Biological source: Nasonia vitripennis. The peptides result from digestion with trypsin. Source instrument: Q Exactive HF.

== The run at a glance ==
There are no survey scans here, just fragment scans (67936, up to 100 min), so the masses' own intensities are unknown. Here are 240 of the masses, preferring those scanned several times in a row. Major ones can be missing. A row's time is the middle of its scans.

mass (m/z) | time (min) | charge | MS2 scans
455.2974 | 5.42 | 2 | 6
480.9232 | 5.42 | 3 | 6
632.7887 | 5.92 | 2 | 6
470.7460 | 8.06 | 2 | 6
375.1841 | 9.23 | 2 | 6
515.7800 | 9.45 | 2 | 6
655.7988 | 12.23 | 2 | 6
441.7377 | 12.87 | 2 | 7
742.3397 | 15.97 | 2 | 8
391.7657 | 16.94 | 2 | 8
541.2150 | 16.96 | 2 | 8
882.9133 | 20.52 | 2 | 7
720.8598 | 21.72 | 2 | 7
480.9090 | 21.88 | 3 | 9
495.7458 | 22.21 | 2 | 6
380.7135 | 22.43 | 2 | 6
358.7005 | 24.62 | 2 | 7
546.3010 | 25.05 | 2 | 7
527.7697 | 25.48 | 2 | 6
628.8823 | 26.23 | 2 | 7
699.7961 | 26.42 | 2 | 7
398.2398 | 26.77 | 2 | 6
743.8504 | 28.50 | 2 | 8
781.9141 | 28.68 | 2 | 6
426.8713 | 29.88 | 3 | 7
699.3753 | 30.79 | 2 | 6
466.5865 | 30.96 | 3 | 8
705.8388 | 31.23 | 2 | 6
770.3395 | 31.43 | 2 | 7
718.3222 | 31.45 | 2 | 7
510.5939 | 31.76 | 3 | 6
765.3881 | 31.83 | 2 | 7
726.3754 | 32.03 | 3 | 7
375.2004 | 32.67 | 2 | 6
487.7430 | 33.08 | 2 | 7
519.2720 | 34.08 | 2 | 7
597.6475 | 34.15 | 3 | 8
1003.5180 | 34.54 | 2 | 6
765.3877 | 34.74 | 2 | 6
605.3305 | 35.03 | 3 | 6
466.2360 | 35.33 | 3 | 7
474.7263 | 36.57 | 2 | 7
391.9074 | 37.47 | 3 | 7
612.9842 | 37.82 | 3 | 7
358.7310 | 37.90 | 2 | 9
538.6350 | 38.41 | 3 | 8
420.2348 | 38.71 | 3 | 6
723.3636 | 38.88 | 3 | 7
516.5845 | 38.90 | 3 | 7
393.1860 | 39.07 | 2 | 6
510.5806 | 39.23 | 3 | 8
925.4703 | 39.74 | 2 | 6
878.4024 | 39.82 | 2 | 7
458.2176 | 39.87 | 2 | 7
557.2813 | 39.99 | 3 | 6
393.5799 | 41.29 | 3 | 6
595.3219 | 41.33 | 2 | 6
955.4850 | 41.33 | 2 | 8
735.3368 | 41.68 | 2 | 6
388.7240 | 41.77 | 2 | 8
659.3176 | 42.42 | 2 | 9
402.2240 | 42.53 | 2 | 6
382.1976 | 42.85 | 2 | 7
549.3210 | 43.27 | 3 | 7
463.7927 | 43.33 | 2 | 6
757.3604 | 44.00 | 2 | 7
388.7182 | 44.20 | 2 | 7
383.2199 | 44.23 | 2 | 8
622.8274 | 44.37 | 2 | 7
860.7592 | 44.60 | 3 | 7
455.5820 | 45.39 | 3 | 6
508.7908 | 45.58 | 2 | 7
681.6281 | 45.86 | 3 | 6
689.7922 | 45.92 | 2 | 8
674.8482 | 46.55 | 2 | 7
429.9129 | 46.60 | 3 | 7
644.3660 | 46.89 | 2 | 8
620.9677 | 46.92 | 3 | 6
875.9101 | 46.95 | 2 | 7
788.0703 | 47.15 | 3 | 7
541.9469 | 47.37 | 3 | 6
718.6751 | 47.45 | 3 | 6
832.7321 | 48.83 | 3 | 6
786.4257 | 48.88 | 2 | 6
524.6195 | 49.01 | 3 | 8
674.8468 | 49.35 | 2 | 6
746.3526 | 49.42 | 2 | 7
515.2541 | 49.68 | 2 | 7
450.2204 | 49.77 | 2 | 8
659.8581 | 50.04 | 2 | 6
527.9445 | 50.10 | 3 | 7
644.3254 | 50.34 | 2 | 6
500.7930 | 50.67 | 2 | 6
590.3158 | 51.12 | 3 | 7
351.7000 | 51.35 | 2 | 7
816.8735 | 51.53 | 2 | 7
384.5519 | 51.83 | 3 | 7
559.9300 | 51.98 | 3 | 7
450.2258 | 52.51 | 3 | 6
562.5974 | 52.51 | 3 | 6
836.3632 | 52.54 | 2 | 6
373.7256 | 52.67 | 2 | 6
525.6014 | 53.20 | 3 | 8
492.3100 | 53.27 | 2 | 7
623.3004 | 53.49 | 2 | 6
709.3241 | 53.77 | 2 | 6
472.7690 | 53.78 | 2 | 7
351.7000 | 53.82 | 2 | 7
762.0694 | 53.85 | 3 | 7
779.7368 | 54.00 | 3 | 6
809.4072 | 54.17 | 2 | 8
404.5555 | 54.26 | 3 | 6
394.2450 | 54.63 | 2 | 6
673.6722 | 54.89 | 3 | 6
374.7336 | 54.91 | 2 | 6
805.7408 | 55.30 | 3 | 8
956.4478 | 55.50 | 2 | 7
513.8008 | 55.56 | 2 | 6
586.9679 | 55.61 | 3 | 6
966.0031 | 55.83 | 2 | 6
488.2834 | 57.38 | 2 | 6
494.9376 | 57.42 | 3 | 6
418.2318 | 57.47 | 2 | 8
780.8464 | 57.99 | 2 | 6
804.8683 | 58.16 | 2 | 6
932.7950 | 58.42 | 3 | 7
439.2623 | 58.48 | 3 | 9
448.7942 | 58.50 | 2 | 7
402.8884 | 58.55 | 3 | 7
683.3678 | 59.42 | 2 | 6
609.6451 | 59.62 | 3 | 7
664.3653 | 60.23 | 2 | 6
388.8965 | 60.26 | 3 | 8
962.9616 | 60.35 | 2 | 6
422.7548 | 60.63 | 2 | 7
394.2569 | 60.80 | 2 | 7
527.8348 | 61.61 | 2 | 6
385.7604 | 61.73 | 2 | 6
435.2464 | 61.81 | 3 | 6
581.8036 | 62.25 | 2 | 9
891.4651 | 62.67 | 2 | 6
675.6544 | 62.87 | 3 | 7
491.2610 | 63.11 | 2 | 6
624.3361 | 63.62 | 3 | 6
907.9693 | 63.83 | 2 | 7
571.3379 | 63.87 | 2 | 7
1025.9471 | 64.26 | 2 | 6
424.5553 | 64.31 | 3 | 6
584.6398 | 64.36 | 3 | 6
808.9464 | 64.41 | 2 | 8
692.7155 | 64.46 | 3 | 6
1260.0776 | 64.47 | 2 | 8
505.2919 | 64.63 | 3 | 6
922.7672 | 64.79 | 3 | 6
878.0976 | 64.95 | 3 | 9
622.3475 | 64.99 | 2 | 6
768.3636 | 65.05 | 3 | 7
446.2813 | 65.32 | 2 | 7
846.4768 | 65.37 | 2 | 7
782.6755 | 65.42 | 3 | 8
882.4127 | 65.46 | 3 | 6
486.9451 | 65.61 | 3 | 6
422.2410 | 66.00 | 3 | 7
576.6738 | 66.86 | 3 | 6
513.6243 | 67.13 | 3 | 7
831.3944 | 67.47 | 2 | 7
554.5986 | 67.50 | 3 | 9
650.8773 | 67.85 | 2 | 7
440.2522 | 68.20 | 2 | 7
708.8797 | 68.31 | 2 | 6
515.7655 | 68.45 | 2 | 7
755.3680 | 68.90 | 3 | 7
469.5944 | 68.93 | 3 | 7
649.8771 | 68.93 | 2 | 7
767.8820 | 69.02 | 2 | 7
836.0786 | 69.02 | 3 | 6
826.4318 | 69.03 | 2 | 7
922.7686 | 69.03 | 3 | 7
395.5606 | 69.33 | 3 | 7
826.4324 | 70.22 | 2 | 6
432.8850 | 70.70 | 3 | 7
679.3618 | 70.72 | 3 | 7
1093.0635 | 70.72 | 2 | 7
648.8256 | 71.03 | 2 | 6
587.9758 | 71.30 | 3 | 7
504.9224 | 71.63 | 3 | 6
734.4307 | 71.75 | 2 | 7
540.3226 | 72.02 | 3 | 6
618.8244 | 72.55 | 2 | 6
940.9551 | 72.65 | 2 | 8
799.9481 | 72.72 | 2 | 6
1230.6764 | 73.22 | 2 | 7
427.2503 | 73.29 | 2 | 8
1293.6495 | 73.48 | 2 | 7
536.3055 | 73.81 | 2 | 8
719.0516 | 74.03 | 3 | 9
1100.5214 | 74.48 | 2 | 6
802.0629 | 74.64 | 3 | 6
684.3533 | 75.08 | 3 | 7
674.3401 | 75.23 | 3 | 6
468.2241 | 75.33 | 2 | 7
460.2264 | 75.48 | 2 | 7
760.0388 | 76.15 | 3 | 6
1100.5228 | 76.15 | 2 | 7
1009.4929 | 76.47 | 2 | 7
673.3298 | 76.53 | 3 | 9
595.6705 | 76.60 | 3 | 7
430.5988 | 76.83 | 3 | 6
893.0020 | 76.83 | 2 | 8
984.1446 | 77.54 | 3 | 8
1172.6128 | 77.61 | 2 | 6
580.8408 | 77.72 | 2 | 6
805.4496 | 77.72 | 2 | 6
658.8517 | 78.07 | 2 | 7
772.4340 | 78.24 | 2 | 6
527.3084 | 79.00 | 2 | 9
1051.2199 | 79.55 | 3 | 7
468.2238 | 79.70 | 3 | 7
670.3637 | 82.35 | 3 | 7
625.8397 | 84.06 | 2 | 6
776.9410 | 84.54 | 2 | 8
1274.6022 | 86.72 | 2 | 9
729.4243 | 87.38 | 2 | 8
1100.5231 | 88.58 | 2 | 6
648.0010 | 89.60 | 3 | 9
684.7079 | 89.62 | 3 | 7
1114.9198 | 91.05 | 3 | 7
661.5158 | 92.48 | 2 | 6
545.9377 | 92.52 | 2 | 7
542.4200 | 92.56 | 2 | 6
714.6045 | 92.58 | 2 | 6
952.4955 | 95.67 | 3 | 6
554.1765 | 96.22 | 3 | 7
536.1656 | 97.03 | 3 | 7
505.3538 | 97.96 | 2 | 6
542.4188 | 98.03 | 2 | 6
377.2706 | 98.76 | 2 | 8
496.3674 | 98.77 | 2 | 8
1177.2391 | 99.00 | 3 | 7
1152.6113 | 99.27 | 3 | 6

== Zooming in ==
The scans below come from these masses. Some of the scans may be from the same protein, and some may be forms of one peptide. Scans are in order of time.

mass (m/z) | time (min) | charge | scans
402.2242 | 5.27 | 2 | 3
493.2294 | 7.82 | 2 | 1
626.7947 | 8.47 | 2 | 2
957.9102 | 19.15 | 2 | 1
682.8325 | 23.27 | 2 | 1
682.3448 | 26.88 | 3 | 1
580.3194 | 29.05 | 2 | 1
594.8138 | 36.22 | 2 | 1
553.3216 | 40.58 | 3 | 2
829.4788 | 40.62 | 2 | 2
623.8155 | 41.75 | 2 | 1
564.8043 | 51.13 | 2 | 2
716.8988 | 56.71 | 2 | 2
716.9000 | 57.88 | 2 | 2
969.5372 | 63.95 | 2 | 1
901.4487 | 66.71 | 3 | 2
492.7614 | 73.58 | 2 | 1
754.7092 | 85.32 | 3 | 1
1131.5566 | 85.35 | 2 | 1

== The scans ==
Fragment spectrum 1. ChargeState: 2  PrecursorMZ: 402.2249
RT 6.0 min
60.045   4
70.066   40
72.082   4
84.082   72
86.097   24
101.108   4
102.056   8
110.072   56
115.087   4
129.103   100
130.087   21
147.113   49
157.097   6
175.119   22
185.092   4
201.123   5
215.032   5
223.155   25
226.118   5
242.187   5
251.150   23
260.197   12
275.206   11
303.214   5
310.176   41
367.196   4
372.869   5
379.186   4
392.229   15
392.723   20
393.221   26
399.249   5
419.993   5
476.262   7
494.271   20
Candidates, best first: no reliable match

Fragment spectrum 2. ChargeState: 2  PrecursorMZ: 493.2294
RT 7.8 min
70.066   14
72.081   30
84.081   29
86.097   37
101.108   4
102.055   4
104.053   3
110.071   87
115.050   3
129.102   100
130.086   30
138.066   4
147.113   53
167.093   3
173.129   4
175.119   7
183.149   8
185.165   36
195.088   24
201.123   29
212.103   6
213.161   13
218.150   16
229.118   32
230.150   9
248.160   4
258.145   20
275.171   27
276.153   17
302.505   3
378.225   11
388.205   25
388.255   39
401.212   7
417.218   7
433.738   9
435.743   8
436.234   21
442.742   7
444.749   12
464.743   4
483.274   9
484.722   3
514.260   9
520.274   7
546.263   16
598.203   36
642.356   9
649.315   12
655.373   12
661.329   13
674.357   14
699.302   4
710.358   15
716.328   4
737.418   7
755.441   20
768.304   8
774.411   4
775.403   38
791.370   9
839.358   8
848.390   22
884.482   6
Candidates, best first:
- HGC(cam)QDIGAK [0.99]
From: Inosine-5'-monophosphate dehydrogenase (A0A7M7T9R4)
Fragment assignments: 147.11 (y1) | 218.15 (y2) | 275.17 (y3) | 388.26 (y4) | 791.37 (y7) | 848.39 (y8) | 195.09 (b2) | 598.20 (b5) | 768.30 (b7) | 129.10 (y1-H2O) | 130.09 (y1-NH3) | 201.12 (y2-NH3) | 258.15 (y3-NH3) | 167.09 (a2) | 229.12 (internal DI) | 84.08 (K-NH3 immonium) | 86.10 (L/I immonium) | 101.11 (K immonium) | 110.07 (H immonium)

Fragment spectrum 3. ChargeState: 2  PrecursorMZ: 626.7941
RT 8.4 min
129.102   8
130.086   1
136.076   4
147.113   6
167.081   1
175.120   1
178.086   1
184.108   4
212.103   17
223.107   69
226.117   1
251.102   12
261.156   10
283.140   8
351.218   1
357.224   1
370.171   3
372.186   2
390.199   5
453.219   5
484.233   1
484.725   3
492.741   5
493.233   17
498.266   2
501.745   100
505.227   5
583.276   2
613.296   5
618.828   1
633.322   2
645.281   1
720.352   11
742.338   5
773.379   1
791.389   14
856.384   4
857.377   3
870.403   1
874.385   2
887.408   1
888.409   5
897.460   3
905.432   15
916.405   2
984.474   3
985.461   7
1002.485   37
Candidates, best first:
- SYPNASKDENK [0.99]
From: Inosine-5'-monophosphate dehydrogenase (A0A7M7T9R4)
Fragment assignments: 147.11 (y1) | 261.16 (y2) | 390.20 (y3) | 505.23 (y4) | 633.32 (y5) | 720.35 (y6) | 791.39 (y7) | 905.43 (y8) | 453.22 (y8²⁺) | 1002.49 (y9) | 501.75 (y9²⁺) | 583.28 (y10²⁺) | 251.10 (b2) | 129.10 (y1-H2O) | 130.09 (y1-NH3) | 372.19 (y3-H2O) | 773.38 (y7-H2O) | 888.41 (y8-NH3) | 984.47 (y9-H2O) | 985.46 (y9-NH3) | 492.74 (y9-H2O²⁺) | 493.23 (y9-NH3²⁺) | 223.11 (a2) | 184.11 (internal PN-CO) | 212.10 (internal PN) | 283.14 (internal PNA) | 370.17 (internal PNAS) | 498.27 (internal PNASK) | 613.30 (internal PNASKD) | 136.08 (Y immonium)

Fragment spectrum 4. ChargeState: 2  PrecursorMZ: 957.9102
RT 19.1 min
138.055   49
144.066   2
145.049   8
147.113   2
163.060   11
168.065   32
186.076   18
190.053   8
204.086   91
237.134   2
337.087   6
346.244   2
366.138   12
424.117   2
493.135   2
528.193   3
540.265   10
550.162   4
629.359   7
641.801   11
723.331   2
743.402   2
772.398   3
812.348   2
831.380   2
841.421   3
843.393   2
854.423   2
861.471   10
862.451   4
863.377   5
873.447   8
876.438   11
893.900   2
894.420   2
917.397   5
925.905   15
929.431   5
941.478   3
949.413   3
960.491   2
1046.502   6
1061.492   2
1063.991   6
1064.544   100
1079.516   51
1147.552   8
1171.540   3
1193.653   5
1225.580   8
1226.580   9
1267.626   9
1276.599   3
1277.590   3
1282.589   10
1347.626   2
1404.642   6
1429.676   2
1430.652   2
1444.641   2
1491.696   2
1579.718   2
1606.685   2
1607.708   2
Candidates, best first:
- (ac)-M(ox)M(ox)SSGAETSSENPADKAK [0.90]
From: Transmembrane protein (A0A7M7IVR1)
Fragment assignments: 147.11 (y1) | 346.24 (y3) | 629.36 (y6) | 743.40 (y7) | 1046.50 (y10) | 1147.55 (y11) | 1276.60 (y12) | 1347.63 (y13) | 1404.64 (y14) | 1491.70 (y15) | 863.38 (y17²⁺) | 190.05 (b1) | 337.09 (b2) | 424.12 (b3) | 854.42 (y8-H2O) | 941.48 (y9-H2O) | 831.38 (y17-CH4SO²⁺) | 493.14 (b4-H2O) | 550.16 (b5-H2O) | 925.91 (prec-CH4SO²⁺)

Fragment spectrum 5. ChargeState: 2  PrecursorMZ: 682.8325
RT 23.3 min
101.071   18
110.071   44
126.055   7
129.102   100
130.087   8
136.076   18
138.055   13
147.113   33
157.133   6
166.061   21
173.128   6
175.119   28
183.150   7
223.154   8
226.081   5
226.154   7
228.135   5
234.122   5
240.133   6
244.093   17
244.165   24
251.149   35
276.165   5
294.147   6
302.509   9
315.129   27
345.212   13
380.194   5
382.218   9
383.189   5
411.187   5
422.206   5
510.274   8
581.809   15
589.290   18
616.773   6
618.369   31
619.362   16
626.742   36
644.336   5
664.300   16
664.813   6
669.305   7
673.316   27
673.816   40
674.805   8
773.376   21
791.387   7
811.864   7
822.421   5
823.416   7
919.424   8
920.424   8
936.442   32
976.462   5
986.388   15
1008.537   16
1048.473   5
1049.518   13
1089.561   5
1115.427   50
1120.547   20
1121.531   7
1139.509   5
Candidates, best first:
- QDALYEDREPK picked at isotope +1 [0.99]
From: Transmembrane protein (A0A7M7IVR1)
Fragment assignments: 147.11 (y1) | 244.17 (y2) | 644.34 (y5) | 773.38 (y6) | 936.44 (y7) | 1049.52 (y8) | 1120.55 (y9) | 244.09 (b2) | 315.13 (b3) | 129.10 (y1-H2O) | 130.09 (y1-NH3) | 226.15 (y2-H2O) | 919.42 (y7-NH3) | 226.08 (b2-H2O) | 411.19 (b4-NH3) | 101.07 (a1) | 673.32 (prec-H2O²⁺) | 673.82 (prec-NH3²⁺) | 136.08 (Y immonium) | 920.42 (y7-NH3 iso1)

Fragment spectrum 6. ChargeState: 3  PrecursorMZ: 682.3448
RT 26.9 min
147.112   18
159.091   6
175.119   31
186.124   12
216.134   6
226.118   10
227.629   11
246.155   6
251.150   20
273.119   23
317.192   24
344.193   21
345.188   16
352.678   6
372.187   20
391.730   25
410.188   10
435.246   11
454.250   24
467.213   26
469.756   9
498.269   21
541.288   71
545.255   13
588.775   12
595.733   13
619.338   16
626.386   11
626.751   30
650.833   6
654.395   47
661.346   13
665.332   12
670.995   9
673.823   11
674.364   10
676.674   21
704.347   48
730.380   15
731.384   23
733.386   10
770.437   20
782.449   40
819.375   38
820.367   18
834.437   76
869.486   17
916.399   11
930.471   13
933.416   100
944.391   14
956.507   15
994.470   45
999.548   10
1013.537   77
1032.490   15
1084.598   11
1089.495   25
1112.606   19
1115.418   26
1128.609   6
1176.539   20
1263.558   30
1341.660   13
Candidates, best first:
- STRPVLQSSGVNDYSHAAR [0.99]
From: RNA (guanine-9-)-methyltransferase domain-containing protein 1 (100121051, A0A7M7G648)
Fragment assignments: 175.12 (y1) | 246.16 (y2) | 317.19 (y3) | 454.25 (y4) | 227.63 (y4²⁺) | 541.29 (y5) | 704.35 (y6) | 352.68 (y6²⁺) | 819.38 (y7) | 410.19 (y7²⁺) | 933.42 (y8) | 467.21 (y8²⁺) | 1032.49 (y9) | 1089.50 (y10) | 545.26 (y10²⁺) | 1176.54 (y11) | 588.78 (y11²⁺) | 1263.56 (y12) | 345.19 (b3) | 654.40 (b6) | 782.45 (b7) | 391.73 (b7²⁺) | 869.49 (b8) | 435.25 (b8²⁺) | 956.51 (b9) | 1013.54 (b10) | 1112.61 (b11) | 1341.66 (b13) | 916.40 (y8-NH3) | 469.76 (b9-H2O²⁺) | 498.27 (b10-H2O²⁺) | 676.67 (prec-NH3³⁺)

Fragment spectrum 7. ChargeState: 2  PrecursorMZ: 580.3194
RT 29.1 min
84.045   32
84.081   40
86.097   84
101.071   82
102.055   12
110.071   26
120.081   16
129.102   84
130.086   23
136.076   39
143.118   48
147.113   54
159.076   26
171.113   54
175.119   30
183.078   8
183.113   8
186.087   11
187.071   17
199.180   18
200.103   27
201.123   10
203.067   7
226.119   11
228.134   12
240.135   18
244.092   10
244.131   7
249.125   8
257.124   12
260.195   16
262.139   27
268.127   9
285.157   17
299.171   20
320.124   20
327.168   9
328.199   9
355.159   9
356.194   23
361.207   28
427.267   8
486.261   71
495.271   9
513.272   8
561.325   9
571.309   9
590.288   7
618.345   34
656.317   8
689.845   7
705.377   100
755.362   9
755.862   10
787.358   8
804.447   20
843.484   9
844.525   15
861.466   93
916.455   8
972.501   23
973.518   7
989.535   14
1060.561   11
Candidates, best first:
- VAQGVSGSIVDK [0.99]
From: Inosine-5'-monophosphate dehydrogenase (A0A7M7T9R4)
Fragment assignments: 147.11 (y1) | 262.14 (y2) | 361.21 (y3) | 561.33 (y5) | 618.35 (y6) | 705.38 (y7) | 804.45 (y8) | 861.47 (y9) | 495.27 (y10²⁺) | 1060.56 (y11) | 171.11 (b2) | 299.17 (b3) | 356.19 (b4) | 129.10 (y1-H2O) | 130.09 (y1-NH3) | 244.13 (y2-H2O) | 972.50 (y10-NH3) | 486.26 (y10-H2O²⁺) | 143.12 (a2) | 328.20 (a4) | 571.31 (prec-H2O²⁺) | 183.11 (internal SI-H2O) | 186.09 (internal QG) | 200.10 (internal AQ) | 201.12 (internal SI) | 257.12 (internal AQG) | 285.16 (internal QGV) | 84.05 (Q-NH3 immonium) | 84.08 (K-NH3 immonium) | 86.10 (L/I immonium) | 101.07 (Q immonium)

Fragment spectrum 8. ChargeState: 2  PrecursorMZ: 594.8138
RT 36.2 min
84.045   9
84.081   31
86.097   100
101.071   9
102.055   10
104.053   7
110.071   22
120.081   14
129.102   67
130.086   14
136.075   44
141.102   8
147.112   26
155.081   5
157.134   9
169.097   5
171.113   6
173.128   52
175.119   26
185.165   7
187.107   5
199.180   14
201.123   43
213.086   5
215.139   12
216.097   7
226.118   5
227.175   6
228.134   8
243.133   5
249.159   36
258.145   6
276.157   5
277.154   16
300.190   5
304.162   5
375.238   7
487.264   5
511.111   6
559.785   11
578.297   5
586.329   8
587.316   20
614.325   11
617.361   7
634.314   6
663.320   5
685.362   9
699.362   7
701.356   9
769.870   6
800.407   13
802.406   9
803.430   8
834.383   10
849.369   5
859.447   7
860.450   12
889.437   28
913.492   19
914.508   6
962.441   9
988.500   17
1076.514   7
Candidates, best first:
- SIVSTNPDISR [0.99]
From: Peptide-N(4)-(N-acetyl-beta-glucosaminyl)asparagine amidase (A0A7M7INS0)
Fragment assignments: 175.12 (y1) | 375.24 (y3) | 587.32 (y5) | 701.36 (y6) | 802.41 (y7) | 889.44 (y8) | 988.50 (y9) | 201.12 (b2) | 300.19 (b3) | 699.36 (b7) | 173.13 (a2) | 86.10 (L/I immonium)

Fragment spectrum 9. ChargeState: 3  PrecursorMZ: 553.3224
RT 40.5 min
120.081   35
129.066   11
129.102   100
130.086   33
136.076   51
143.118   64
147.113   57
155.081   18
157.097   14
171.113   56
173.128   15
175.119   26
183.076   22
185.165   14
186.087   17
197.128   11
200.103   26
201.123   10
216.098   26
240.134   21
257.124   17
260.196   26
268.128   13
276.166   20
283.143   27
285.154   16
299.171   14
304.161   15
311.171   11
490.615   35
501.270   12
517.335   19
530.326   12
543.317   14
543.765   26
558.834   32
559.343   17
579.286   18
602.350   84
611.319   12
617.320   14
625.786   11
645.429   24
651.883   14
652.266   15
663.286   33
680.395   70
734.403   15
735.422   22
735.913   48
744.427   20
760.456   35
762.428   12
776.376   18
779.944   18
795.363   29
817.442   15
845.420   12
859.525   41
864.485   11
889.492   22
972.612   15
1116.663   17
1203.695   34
Against scan 7, the neutral mass is about 498.32 Da heavier. Shared peaks include scan 7's b2, b3 and y1. Moved by the same mass, divided by the ion's charge: that scan's y2 to 760.46 (y7 here), y3 to 859.53 (y8 here), y6 to 1116.66 (y11 here), y7 to 1203.70 (y12 here), y10²⁺ to 744.43 (y15²⁺ here).
Candidates, best first:
- VAQGVSGSIVDKGTVLK [0.99]
From: Inosine-5'-monophosphate dehydrogenase (A0A7M7T9R4)
Fragment assignments: 147.11 (y1) | 260.20 (y2) | 517.34 (y5) | 645.43 (y6) | 760.46 (y7) | 859.53 (y8) | 972.61 (y9) | 530.33 (y10²⁺) | 1116.66 (y11) | 558.83 (y11²⁺) | 1203.70 (y12) | 602.35 (y12²⁺) | 651.88 (y13²⁺) | 680.40 (y14²⁺) | 744.43 (y15²⁺) | 779.94 (y16²⁺) | 171.11 (b2) | 299.17 (b3) | 129.10 (y1-H2O) | 130.09 (y1-NH3) | 735.42 (y15-H2O²⁺) | 735.91 (y15-NH3²⁺) | 143.12 (a2) | 157.10 (internal GV) | 173.13 (internal SI-CO) | 186.09 (internal QG) | 200.10 (internal AQ) | 201.12 (internal SI) | 257.12 (internal AQG) | 285.15 (internal QGV)

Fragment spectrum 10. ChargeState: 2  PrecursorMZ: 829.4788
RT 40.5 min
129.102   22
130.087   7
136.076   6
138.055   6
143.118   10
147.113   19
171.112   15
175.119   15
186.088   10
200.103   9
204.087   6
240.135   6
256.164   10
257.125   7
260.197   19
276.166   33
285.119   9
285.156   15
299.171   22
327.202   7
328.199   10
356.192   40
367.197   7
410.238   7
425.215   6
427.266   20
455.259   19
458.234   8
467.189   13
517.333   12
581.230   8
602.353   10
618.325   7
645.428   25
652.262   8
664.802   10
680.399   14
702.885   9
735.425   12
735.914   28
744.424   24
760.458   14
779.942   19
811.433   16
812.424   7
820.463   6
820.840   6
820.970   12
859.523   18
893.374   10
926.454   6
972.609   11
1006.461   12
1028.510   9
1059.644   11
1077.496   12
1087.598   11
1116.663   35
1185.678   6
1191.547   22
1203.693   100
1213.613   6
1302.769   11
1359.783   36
Same neutral mass as scan 9, at another charge and at about the same time. Shared peaks include that scan's y8, y9, y11, y12, y12²⁺, y14²⁺, y15²⁺ and y16²⁺.
Candidates, best first:
- VAQGVSGSIVDKGTVLK [0.99]
From: Inosine-5'-monophosphate dehydrogenase (A0A7M7T9R4)
Fragment assignments: 147.11 (y1) | 260.20 (y2) | 517.33 (y5) | 645.43 (y6) | 760.46 (y7) | 859.52 (y8) | 972.61 (y9) | 1059.64 (y10) | 1116.66 (y11) | 1203.69 (y12) | 602.35 (y12²⁺) | 1302.77 (y13) | 1359.78 (y14) | 680.40 (y14²⁺) | 744.42 (y15²⁺) | 779.94 (y16²⁺) | 171.11 (b2) | 299.17 (b3) | 356.19 (b4) | 455.26 (b5) | 129.10 (y1-H2O) | 130.09 (y1-NH3) | 1185.68 (y12-H2O) | 735.43 (y15-H2O²⁺) | 735.91 (y15-NH3²⁺) | 143.12 (a2) | 328.20 (a4) | 427.27 (a5) | 820.97 (prec-NH3²⁺) | 186.09 (internal QG) | 200.10 (internal AQ) | 257.13 (internal AQG) | 285.16 (internal QGV)

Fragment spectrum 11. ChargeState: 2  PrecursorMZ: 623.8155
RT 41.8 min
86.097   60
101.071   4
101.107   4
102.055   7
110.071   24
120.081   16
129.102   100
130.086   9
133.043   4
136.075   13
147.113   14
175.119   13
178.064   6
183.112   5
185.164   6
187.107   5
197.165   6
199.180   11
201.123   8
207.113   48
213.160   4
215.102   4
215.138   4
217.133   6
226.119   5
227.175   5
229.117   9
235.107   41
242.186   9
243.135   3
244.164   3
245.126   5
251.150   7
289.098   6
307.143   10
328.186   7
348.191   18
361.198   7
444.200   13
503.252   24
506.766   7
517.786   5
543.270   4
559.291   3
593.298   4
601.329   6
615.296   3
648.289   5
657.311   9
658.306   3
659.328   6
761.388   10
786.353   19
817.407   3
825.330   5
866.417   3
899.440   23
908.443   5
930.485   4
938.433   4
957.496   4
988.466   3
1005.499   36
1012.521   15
Candidates, best first:
- SFLLENVHC(cam)K [0.99]
From: T-cell immunomodulatory protein TIP C2 domain-containing protein (100116496, A0A7M7ISR0)
Fragment assignments: 147.11 (y1) | 307.14 (y2) | 444.20 (y3) | 543.27 (y4) | 657.31 (y5) | 786.35 (y6) | 899.44 (y7) | 1012.52 (y8) | 506.77 (y8²⁺) | 235.11 (b2) | 348.19 (b3) | 129.10 (y1-H2O) | 130.09 (y1-NH3) | 207.11 (a2) | 615.30 (prec-NH3²⁺) | 199.18 (internal LL-CO) | 215.14 (internal LE-CO) | 227.18 (internal LL) | 243.14 (internal LE) | 86.10 (L/I immonium) | 101.11 (K immonium) | 102.06 (E immonium) | 110.07 (H immonium) | 120.08 (F immonium) | 133.04 (C(cam) immonium)

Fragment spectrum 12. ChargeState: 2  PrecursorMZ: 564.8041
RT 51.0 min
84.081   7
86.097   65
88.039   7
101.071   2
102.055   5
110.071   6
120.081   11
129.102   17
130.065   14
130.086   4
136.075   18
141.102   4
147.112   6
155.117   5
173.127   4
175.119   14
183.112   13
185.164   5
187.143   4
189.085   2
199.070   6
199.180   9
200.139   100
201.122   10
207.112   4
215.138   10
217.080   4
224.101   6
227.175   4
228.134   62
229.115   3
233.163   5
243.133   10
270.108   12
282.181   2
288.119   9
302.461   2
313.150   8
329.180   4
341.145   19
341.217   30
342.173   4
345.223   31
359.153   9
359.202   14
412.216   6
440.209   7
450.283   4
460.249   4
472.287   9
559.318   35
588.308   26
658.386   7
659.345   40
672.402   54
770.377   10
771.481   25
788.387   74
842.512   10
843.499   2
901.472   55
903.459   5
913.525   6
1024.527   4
Candidates, best first:
- NLIEAGADGLR [0.99]
From: Inosine-5'-monophosphate dehydrogenase (A0A7M7T9R4)
Fragment assignments: 175.12 (y1) | 345.22 (y3) | 460.25 (y4) | 588.31 (y6) | 659.35 (y7) | 788.39 (y8) | 901.47 (y9) | 228.13 (b2) | 341.22 (b3) | 770.38 (y8-H2O) | 200.14 (a2) | 199.18 (internal LI-CO) | 215.14 (internal IE-CO) | 227.18 (internal LI) | 243.13 (internal IE) | 86.10 (L/I immonium) | 88.04 (D immonium) | 102.06 (E immonium)
Apparently also in the isolation window: ESAAVLSLPSR, 2+, precursor 565.31. Ions: 217.08 (b2) | 288.12 (b3) | 359.15 (b4) | 359.20 (y3) | 472.29 (y4) | 559.32 (y5) | 672.40 (y6) | 842.51 (y8)

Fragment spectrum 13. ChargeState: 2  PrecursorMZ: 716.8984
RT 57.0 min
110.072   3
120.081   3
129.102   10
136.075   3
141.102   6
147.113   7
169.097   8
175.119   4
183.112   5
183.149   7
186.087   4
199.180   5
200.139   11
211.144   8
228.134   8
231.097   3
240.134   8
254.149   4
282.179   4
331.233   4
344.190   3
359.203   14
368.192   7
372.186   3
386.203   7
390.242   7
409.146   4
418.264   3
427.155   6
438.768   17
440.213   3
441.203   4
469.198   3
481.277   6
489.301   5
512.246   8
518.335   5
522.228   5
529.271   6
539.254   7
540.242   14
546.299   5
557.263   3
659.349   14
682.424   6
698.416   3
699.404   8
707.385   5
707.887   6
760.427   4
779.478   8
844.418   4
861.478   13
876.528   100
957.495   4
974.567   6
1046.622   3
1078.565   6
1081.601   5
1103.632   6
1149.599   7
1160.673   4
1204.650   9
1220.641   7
Candidates, best first:
- ANSGGGLPPPLIPSR [0.99]
From: Dynamin (A0A7M7Q164)
Fragment assignments: 175.12 (y1) | 359.20 (y3) | 682.42 (y6) | 779.48 (y7) | 390.24 (y7²⁺) | 876.53 (y8) | 438.77 (y8²⁺) | 1160.67 (y12) | 186.09 (b2) | 557.26 (b7) | 427.16 (b6-NH3) | 539.25 (b7-H2O) | 540.24 (b7-NH3) | 529.27 (a7) | 707.89 (prec-H2O²⁺) | 183.15 (internal LP-CO) | 211.14 (internal LP) | 228.13 (internal GGL) | 518.34 (internal PPPLI)

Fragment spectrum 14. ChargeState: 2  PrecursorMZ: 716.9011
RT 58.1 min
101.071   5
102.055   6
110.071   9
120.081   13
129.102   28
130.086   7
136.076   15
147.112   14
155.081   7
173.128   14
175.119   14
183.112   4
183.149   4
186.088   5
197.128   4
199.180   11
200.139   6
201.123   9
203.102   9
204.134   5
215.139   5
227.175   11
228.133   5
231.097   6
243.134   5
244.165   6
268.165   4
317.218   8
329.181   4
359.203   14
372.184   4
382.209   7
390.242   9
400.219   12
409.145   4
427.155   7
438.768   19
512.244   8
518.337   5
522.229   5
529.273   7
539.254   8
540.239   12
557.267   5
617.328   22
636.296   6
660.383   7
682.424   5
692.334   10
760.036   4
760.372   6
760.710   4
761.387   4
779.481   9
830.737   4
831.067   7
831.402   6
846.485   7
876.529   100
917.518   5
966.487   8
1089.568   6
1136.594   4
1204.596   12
Same precursor as scan 13. Shared peaks include scan 13's b7, y1, y3, y6, y7, y7²⁺, y8 and y8²⁺.
Candidates, best first:
- ANSGGGLPPPLIPSR [0.90]
From: Dynamin (A0A7M7Q164)
Fragment assignments: 175.12 (y1) | 359.20 (y3) | 682.42 (y6) | 779.48 (y7) | 390.24 (y7²⁺) | 876.53 (y8) | 438.77 (y8²⁺) | 186.09 (b2) | 557.27 (b7) | 427.16 (b6-NH3) | 539.25 (b7-H2O) | 540.24 (b7-NH3) | 831.40 (b10-NH3) | 529.27 (a7) | 228.13 (internal GGL) | 268.17 (internal GLP) | 518.34 (internal PPPLI)

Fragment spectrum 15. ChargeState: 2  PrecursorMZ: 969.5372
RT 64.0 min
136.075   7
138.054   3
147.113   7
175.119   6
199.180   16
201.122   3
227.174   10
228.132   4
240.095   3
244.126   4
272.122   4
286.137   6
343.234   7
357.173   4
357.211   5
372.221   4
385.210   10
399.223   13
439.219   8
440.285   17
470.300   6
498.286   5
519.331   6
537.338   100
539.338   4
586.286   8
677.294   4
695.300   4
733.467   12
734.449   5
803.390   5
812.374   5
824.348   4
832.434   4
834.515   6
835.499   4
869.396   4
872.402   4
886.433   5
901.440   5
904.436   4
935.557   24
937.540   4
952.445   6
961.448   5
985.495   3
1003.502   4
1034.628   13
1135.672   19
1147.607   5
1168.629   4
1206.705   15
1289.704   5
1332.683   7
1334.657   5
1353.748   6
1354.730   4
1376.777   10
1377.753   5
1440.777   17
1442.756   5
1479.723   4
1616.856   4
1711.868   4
Candidates, best first:
- IIGDVSM(ox)ATVTTPVPPPVK [0.99]
From: Dynamin (A0A7M7Q164)
Fragment assignments: 147.11 (y1) | 343.23 (y3) | 440.29 (y4) | 537.34 (y5) | 733.47 (y7) | 834.52 (y8) | 935.56 (y9) | 1034.63 (y10) | 1135.67 (y11) | 1206.71 (y12) | 1353.75 (y13) | 1440.78 (y14) | 1711.87 (y17) | 227.17 (b2) | 399.22 (b4) | 498.29 (b5) | 803.39 (b8) | 904.44 (b9) | 1003.50 (b10) | 1376.78 (y14-CH4SO) | 886.43 (b9-H2O) | 985.50 (b10-H2O) | 199.18 (a2) | 201.12 (internal TV) | 272.12 (internal GDV) | 286.14 (internal IGD) | 385.21 (internal IGDV)

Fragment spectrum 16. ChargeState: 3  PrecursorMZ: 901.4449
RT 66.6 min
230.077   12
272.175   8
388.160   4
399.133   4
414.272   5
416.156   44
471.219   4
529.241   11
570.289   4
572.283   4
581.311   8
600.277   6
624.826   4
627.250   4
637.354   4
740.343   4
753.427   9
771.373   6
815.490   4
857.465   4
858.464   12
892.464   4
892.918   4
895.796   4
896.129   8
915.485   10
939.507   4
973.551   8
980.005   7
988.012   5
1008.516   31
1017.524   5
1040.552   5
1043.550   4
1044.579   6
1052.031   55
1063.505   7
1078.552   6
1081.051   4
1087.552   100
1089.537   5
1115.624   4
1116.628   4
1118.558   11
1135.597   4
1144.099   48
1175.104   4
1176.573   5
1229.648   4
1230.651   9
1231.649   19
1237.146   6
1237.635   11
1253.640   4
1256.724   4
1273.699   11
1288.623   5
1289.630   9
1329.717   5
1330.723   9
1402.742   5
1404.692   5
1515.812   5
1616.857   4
Candidates, best first:
- NDWLASGENPSLGLSPPSPGGPGSRPR [0.90]
From: Dynamin (A0A7M7Q164)
Fragment assignments: 272.18 (y2) | 581.31 (y12²⁺) | 624.83 (y13²⁺) | 858.46 (y18²⁺) | 915.49 (y19²⁺) | 980.01 (y20²⁺) | 1008.52 (y21²⁺) | 1052.03 (y22²⁺) | 1087.55 (y23²⁺) | 1144.10 (y24²⁺) | 230.08 (b2) | 416.16 (b3) | 529.24 (b4) | 600.28 (b5) | 1078.55 (y23-H2O²⁺) | 399.13 (b3-NH3) | 388.16 (a3) | 572.28 (a5)

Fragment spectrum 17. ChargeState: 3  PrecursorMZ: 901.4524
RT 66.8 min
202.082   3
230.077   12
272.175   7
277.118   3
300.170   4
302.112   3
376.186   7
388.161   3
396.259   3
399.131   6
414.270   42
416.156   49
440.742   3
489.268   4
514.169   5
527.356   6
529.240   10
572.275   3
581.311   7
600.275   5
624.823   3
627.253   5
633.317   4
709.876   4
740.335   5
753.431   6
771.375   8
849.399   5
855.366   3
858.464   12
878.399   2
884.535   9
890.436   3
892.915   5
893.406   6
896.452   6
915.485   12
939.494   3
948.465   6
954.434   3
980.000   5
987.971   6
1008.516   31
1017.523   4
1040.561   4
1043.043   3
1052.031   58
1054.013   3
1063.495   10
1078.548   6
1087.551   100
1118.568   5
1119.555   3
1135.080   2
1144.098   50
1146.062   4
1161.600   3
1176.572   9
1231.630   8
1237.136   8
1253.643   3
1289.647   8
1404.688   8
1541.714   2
The same precursor as scan 16 and at about the same time. Recurring here: scan 16's y13²⁺, y18²⁺, y19²⁺, y20²⁺, y21²⁺, y22²⁺, y23²⁺ and y24²⁺.
Candidates, best first:
- NDWLASGENPSLGLSPPSPGGPGSRPR [0.90]
From: Dynamin (A0A7M7Q164)
Fragment assignments: 272.18 (y2) | 440.74 (y9²⁺) | 1161.60 (y12) | 581.31 (y12²⁺) | 624.82 (y13²⁺) | 709.88 (y15²⁺) | 858.46 (y18²⁺) | 915.49 (y19²⁺) | 980.00 (y20²⁺) | 1008.52 (y21²⁺) | 1052.03 (y22²⁺) | 1087.55 (y23²⁺) | 1144.10 (y24²⁺) | 1237.14 (y25²⁺) | 230.08 (b2) | 416.16 (b3) | 529.24 (b4) | 600.28 (b5) | 1541.71 (b15) | 1231.63 (y13-NH3) | 1043.04 (y22-H2O²⁺) | 1078.55 (y23-H2O²⁺) | 1135.08 (y24-H2O²⁺) | 399.13 (b3-NH3) | 855.37 (b8-H2O) | 202.08 (a2) | 388.16 (a3) | 300.17 (internal WL) | 302.11 (internal DW)

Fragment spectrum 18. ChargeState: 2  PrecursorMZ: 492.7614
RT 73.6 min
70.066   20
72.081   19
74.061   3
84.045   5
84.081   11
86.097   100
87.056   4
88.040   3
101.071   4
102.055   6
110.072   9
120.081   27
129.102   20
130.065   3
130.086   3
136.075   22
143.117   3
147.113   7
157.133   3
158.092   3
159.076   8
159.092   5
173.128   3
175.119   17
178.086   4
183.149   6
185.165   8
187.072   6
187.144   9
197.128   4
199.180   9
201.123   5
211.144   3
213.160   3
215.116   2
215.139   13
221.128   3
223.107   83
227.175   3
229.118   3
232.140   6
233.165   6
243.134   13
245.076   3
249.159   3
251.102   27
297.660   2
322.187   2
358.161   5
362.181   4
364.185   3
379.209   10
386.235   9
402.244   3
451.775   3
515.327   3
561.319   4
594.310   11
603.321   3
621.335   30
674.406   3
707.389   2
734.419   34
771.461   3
Candidates, best first:
- SYLELFGR [0.99]
From: RNA (guanine-9-)-methyltransferase domain-containing protein 1 (100121051, A0A7M7G648)
Fragment assignments: 175.12 (y1) | 232.14 (y2) | 379.21 (y3) | 621.34 (y5) | 734.42 (y6) | 251.10 (b2) | 364.19 (b3) | 158.09 (y1-NH3) | 215.12 (y2-NH3) | 362.18 (y3-NH3) | 603.32 (y5-H2O) | 223.11 (a2) | 215.14 (internal LE-CO) | 243.13 (internal LE) | 84.05 (E-H2O immonium) | 86.10 (L/I immonium) | 102.06 (E immonium) | 120.08 (F immonium) | 136.08 (Y immonium)

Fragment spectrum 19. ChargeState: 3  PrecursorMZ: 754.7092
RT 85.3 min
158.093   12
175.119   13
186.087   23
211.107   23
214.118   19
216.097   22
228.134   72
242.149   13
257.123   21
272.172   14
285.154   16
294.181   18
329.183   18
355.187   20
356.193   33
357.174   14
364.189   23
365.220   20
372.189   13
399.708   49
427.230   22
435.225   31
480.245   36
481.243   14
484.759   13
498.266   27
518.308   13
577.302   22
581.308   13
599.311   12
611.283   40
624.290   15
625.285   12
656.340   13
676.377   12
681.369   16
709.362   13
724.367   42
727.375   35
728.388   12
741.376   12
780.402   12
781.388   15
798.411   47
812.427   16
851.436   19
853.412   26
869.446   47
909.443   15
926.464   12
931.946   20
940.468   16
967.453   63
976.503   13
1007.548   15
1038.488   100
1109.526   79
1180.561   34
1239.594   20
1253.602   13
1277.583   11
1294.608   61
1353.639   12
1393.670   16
Candidates, best first:
- VQQAATQAAVNAAANELMDAFK [0.99]
From: Dynamin (A0A7M7Q164)
Fragment assignments: 294.18 (y2) | 365.22 (y3) | 480.25 (y4) | 611.28 (y5) | 724.37 (y6) | 853.41 (y7) | 967.45 (y8) | 1038.49 (y9) | 1109.53 (y10) | 1180.56 (y11) | 1294.61 (y12) | 1393.67 (y13) | 228.13 (b2) | 356.19 (b3) | 427.23 (b4) | 498.27 (b5) | 599.31 (b6) | 727.38 (b7) | 798.41 (b8) | 869.45 (b9) | 1277.58 (y12-NH3) | 909.44 (y18-H2O²⁺) | 211.11 (b2-NH3) | 481.24 (b5-NH3) | 581.31 (b6-H2O) | 709.36 (b7-H2O) | 780.40 (b8-H2O) | 781.39 (b8-NH3) | 851.44 (b9-H2O) | 158.09 (internal NA-CO) | 186.09 (internal NA) | 214.12 (internal VN) | 242.15 (internal AAV) | 257.12 (internal QQ) | 285.15 (internal AVN) | 357.17 (internal NEL) | 372.19 (internal QAAT)

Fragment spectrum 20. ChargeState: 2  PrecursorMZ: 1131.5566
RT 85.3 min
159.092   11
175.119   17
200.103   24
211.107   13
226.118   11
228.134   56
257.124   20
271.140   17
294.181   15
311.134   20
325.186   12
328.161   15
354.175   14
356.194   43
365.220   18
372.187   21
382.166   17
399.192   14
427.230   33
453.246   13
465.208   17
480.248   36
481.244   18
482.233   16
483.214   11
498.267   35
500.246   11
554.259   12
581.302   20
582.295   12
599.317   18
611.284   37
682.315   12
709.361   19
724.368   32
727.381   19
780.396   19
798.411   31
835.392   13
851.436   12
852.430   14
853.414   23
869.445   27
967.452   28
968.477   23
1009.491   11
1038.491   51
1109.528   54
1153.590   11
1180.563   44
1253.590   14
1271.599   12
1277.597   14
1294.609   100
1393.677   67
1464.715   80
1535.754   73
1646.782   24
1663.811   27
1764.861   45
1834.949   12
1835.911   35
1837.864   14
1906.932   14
The same neutral mass as scan 19, in a different charge state and at about the same time. The peaks in common include scan 19's y6, y7, y8, y9, y10, y11, y12 and y13.
Candidates, best first:
- VQQAATQAAVNAAANELMDAFK [0.90]
From: Dynamin (A0A7M7Q164)
Fragment assignments: 294.18 (y2) | 365.22 (y3) | 480.25 (y4) | 611.28 (y5) | 724.37 (y6) | 853.41 (y7) | 967.45 (y8) | 1038.49 (y9) | 1109.53 (y10) | 1180.56 (y11) | 1294.61 (y12) | 1393.68 (y13) | 1464.72 (y14) | 1535.75 (y15) | 1663.81 (y16) | 1764.86 (y17) | 1835.91 (y18) | 1906.93 (y19) | 228.13 (b2) | 356.19 (b3) | 427.23 (b4) | 498.27 (b5) | 599.32 (b6) | 727.38 (b7) | 798.41 (b8) | 869.45 (b9) | 1153.59 (b12) | 835.39 (y7-H2O) | 1277.60 (y12-NH3) | 1646.78 (y16-NH3) | 1009.49 (y20-NH3²⁺) | 211.11 (b2-NH3) | 481.24 (b5-NH3) | 581.30 (b6-H2O) | 582.30 (b6-NH3) | 709.36 (b7-H2O) | 780.40 (b8-H2O) | 851.44 (b9-H2O) | 852.43 (b9-NH3) | 200.10 (internal QA) | 257.12 (internal QQ) | 271.14 (internal QAA) | 328.16 (internal QQA) | 372.19 (internal QAAT)

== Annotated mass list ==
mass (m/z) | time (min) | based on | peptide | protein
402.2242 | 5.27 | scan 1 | unknown | -
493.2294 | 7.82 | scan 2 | HGC(cam)QDIGAK | Inosine-5'-monophosphate dehydrogenase (A0A7M7T9R4)
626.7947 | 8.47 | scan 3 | SYPNASKDENK | Inosine-5'-monophosphate dehydrogenase (A0A7M7T9R4)
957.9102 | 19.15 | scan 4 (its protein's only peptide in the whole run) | (ac)-M(ox)M(ox)SSGAETSSENPADKAK | Transmembrane protein (A0A7M7IVR1) (rests on one peptide)
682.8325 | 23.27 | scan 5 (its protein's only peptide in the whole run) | QDALYEDREPK picked at isotope +1 | Transmembrane protein (A0A7M7IVR1) (rests on one peptide)
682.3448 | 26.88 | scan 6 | STRPVLQSSGVNDYSHAAR | RNA (guanine-9-)-methyltransferase domain-containing protein 1 (A0A7M7G648)
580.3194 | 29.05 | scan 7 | VAQGVSGSIVDK | Inosine-5'-monophosphate dehydrogenase (A0A7M7T9R4)
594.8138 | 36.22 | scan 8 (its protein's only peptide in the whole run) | SIVSTNPDISR | Peptide-N(4)-(N-acetyl-beta-glucosaminyl)asparagine amidase (A0A7M7INS0) (rests on one peptide)
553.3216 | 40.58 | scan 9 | VAQGVSGSIVDKGTVLK | Inosine-5'-monophosphate dehydrogenase (A0A7M7T9R4)
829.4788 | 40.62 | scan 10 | VAQGVSGSIVDKGTVLK | Inosine-5'-monophosphate dehydrogenase (A0A7M7T9R4)
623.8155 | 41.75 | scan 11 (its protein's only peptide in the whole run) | SFLLENVHC(cam)K | T-cell immunomodulatory protein TIP C2 domain-containing protein (A0A7M7ISR0) (rests on one peptide)
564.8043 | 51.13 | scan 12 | NLIEAGADGLR | Inosine-5'-monophosphate dehydrogenase (A0A7M7T9R4)
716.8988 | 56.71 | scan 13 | ANSGGGLPPPLIPSR | Dynamin (A0A7M7Q164)
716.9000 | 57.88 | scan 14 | ANSGGGLPPPLIPSR | Dynamin (A0A7M7Q164)
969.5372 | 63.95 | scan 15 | IIGDVSM(ox)ATVTTPVPPPVK | Dynamin (A0A7M7Q164)
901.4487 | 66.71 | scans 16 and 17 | NDWLASGENPSLGLSPPSPGGPGSRPR | Dynamin (A0A7M7Q164)
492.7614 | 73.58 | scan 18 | SYLELFGR | RNA (guanine-9-)-methyltransferase domain-containing protein 1 (A0A7M7G648)
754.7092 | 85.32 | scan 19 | VQQAATQAAVNAAANELMDAFK | Dynamin (A0A7M7Q164)
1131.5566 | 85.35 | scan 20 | VQQAATQAAVNAAANELMDAFK | Dynamin (A0A7M7Q164)

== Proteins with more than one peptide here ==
- Scans 2, 3, 7, 9, 10 and 12: 5 peptides of Inosine-5'-monophosphate dehydrogenase (A0A7M7T9R4). These scans cover residues 238-248, 318-328, 449-465 and 476-484 of its 524 residues.
- Scans 4 and 5: 2 peptides of Transmembrane protein (A0A7M7IVR1). These scans cover residues 1-29 of its 352 residues.
- Scans 6 and 18: 2 peptides of RNA (guanine-9-)-methyltransferase domain-containing protein 1 (100121051, A0A7M7G648). These scans cover residues 286-293 and 423-441 of its 450 residues.
- Scans 13, 14, 15, 16, 17, 19 and 20: 4 peptides of Dynamin (A0A7M7Q164). These scans cover residues 760-805, 844-858 and 867-888 of its 911 residues.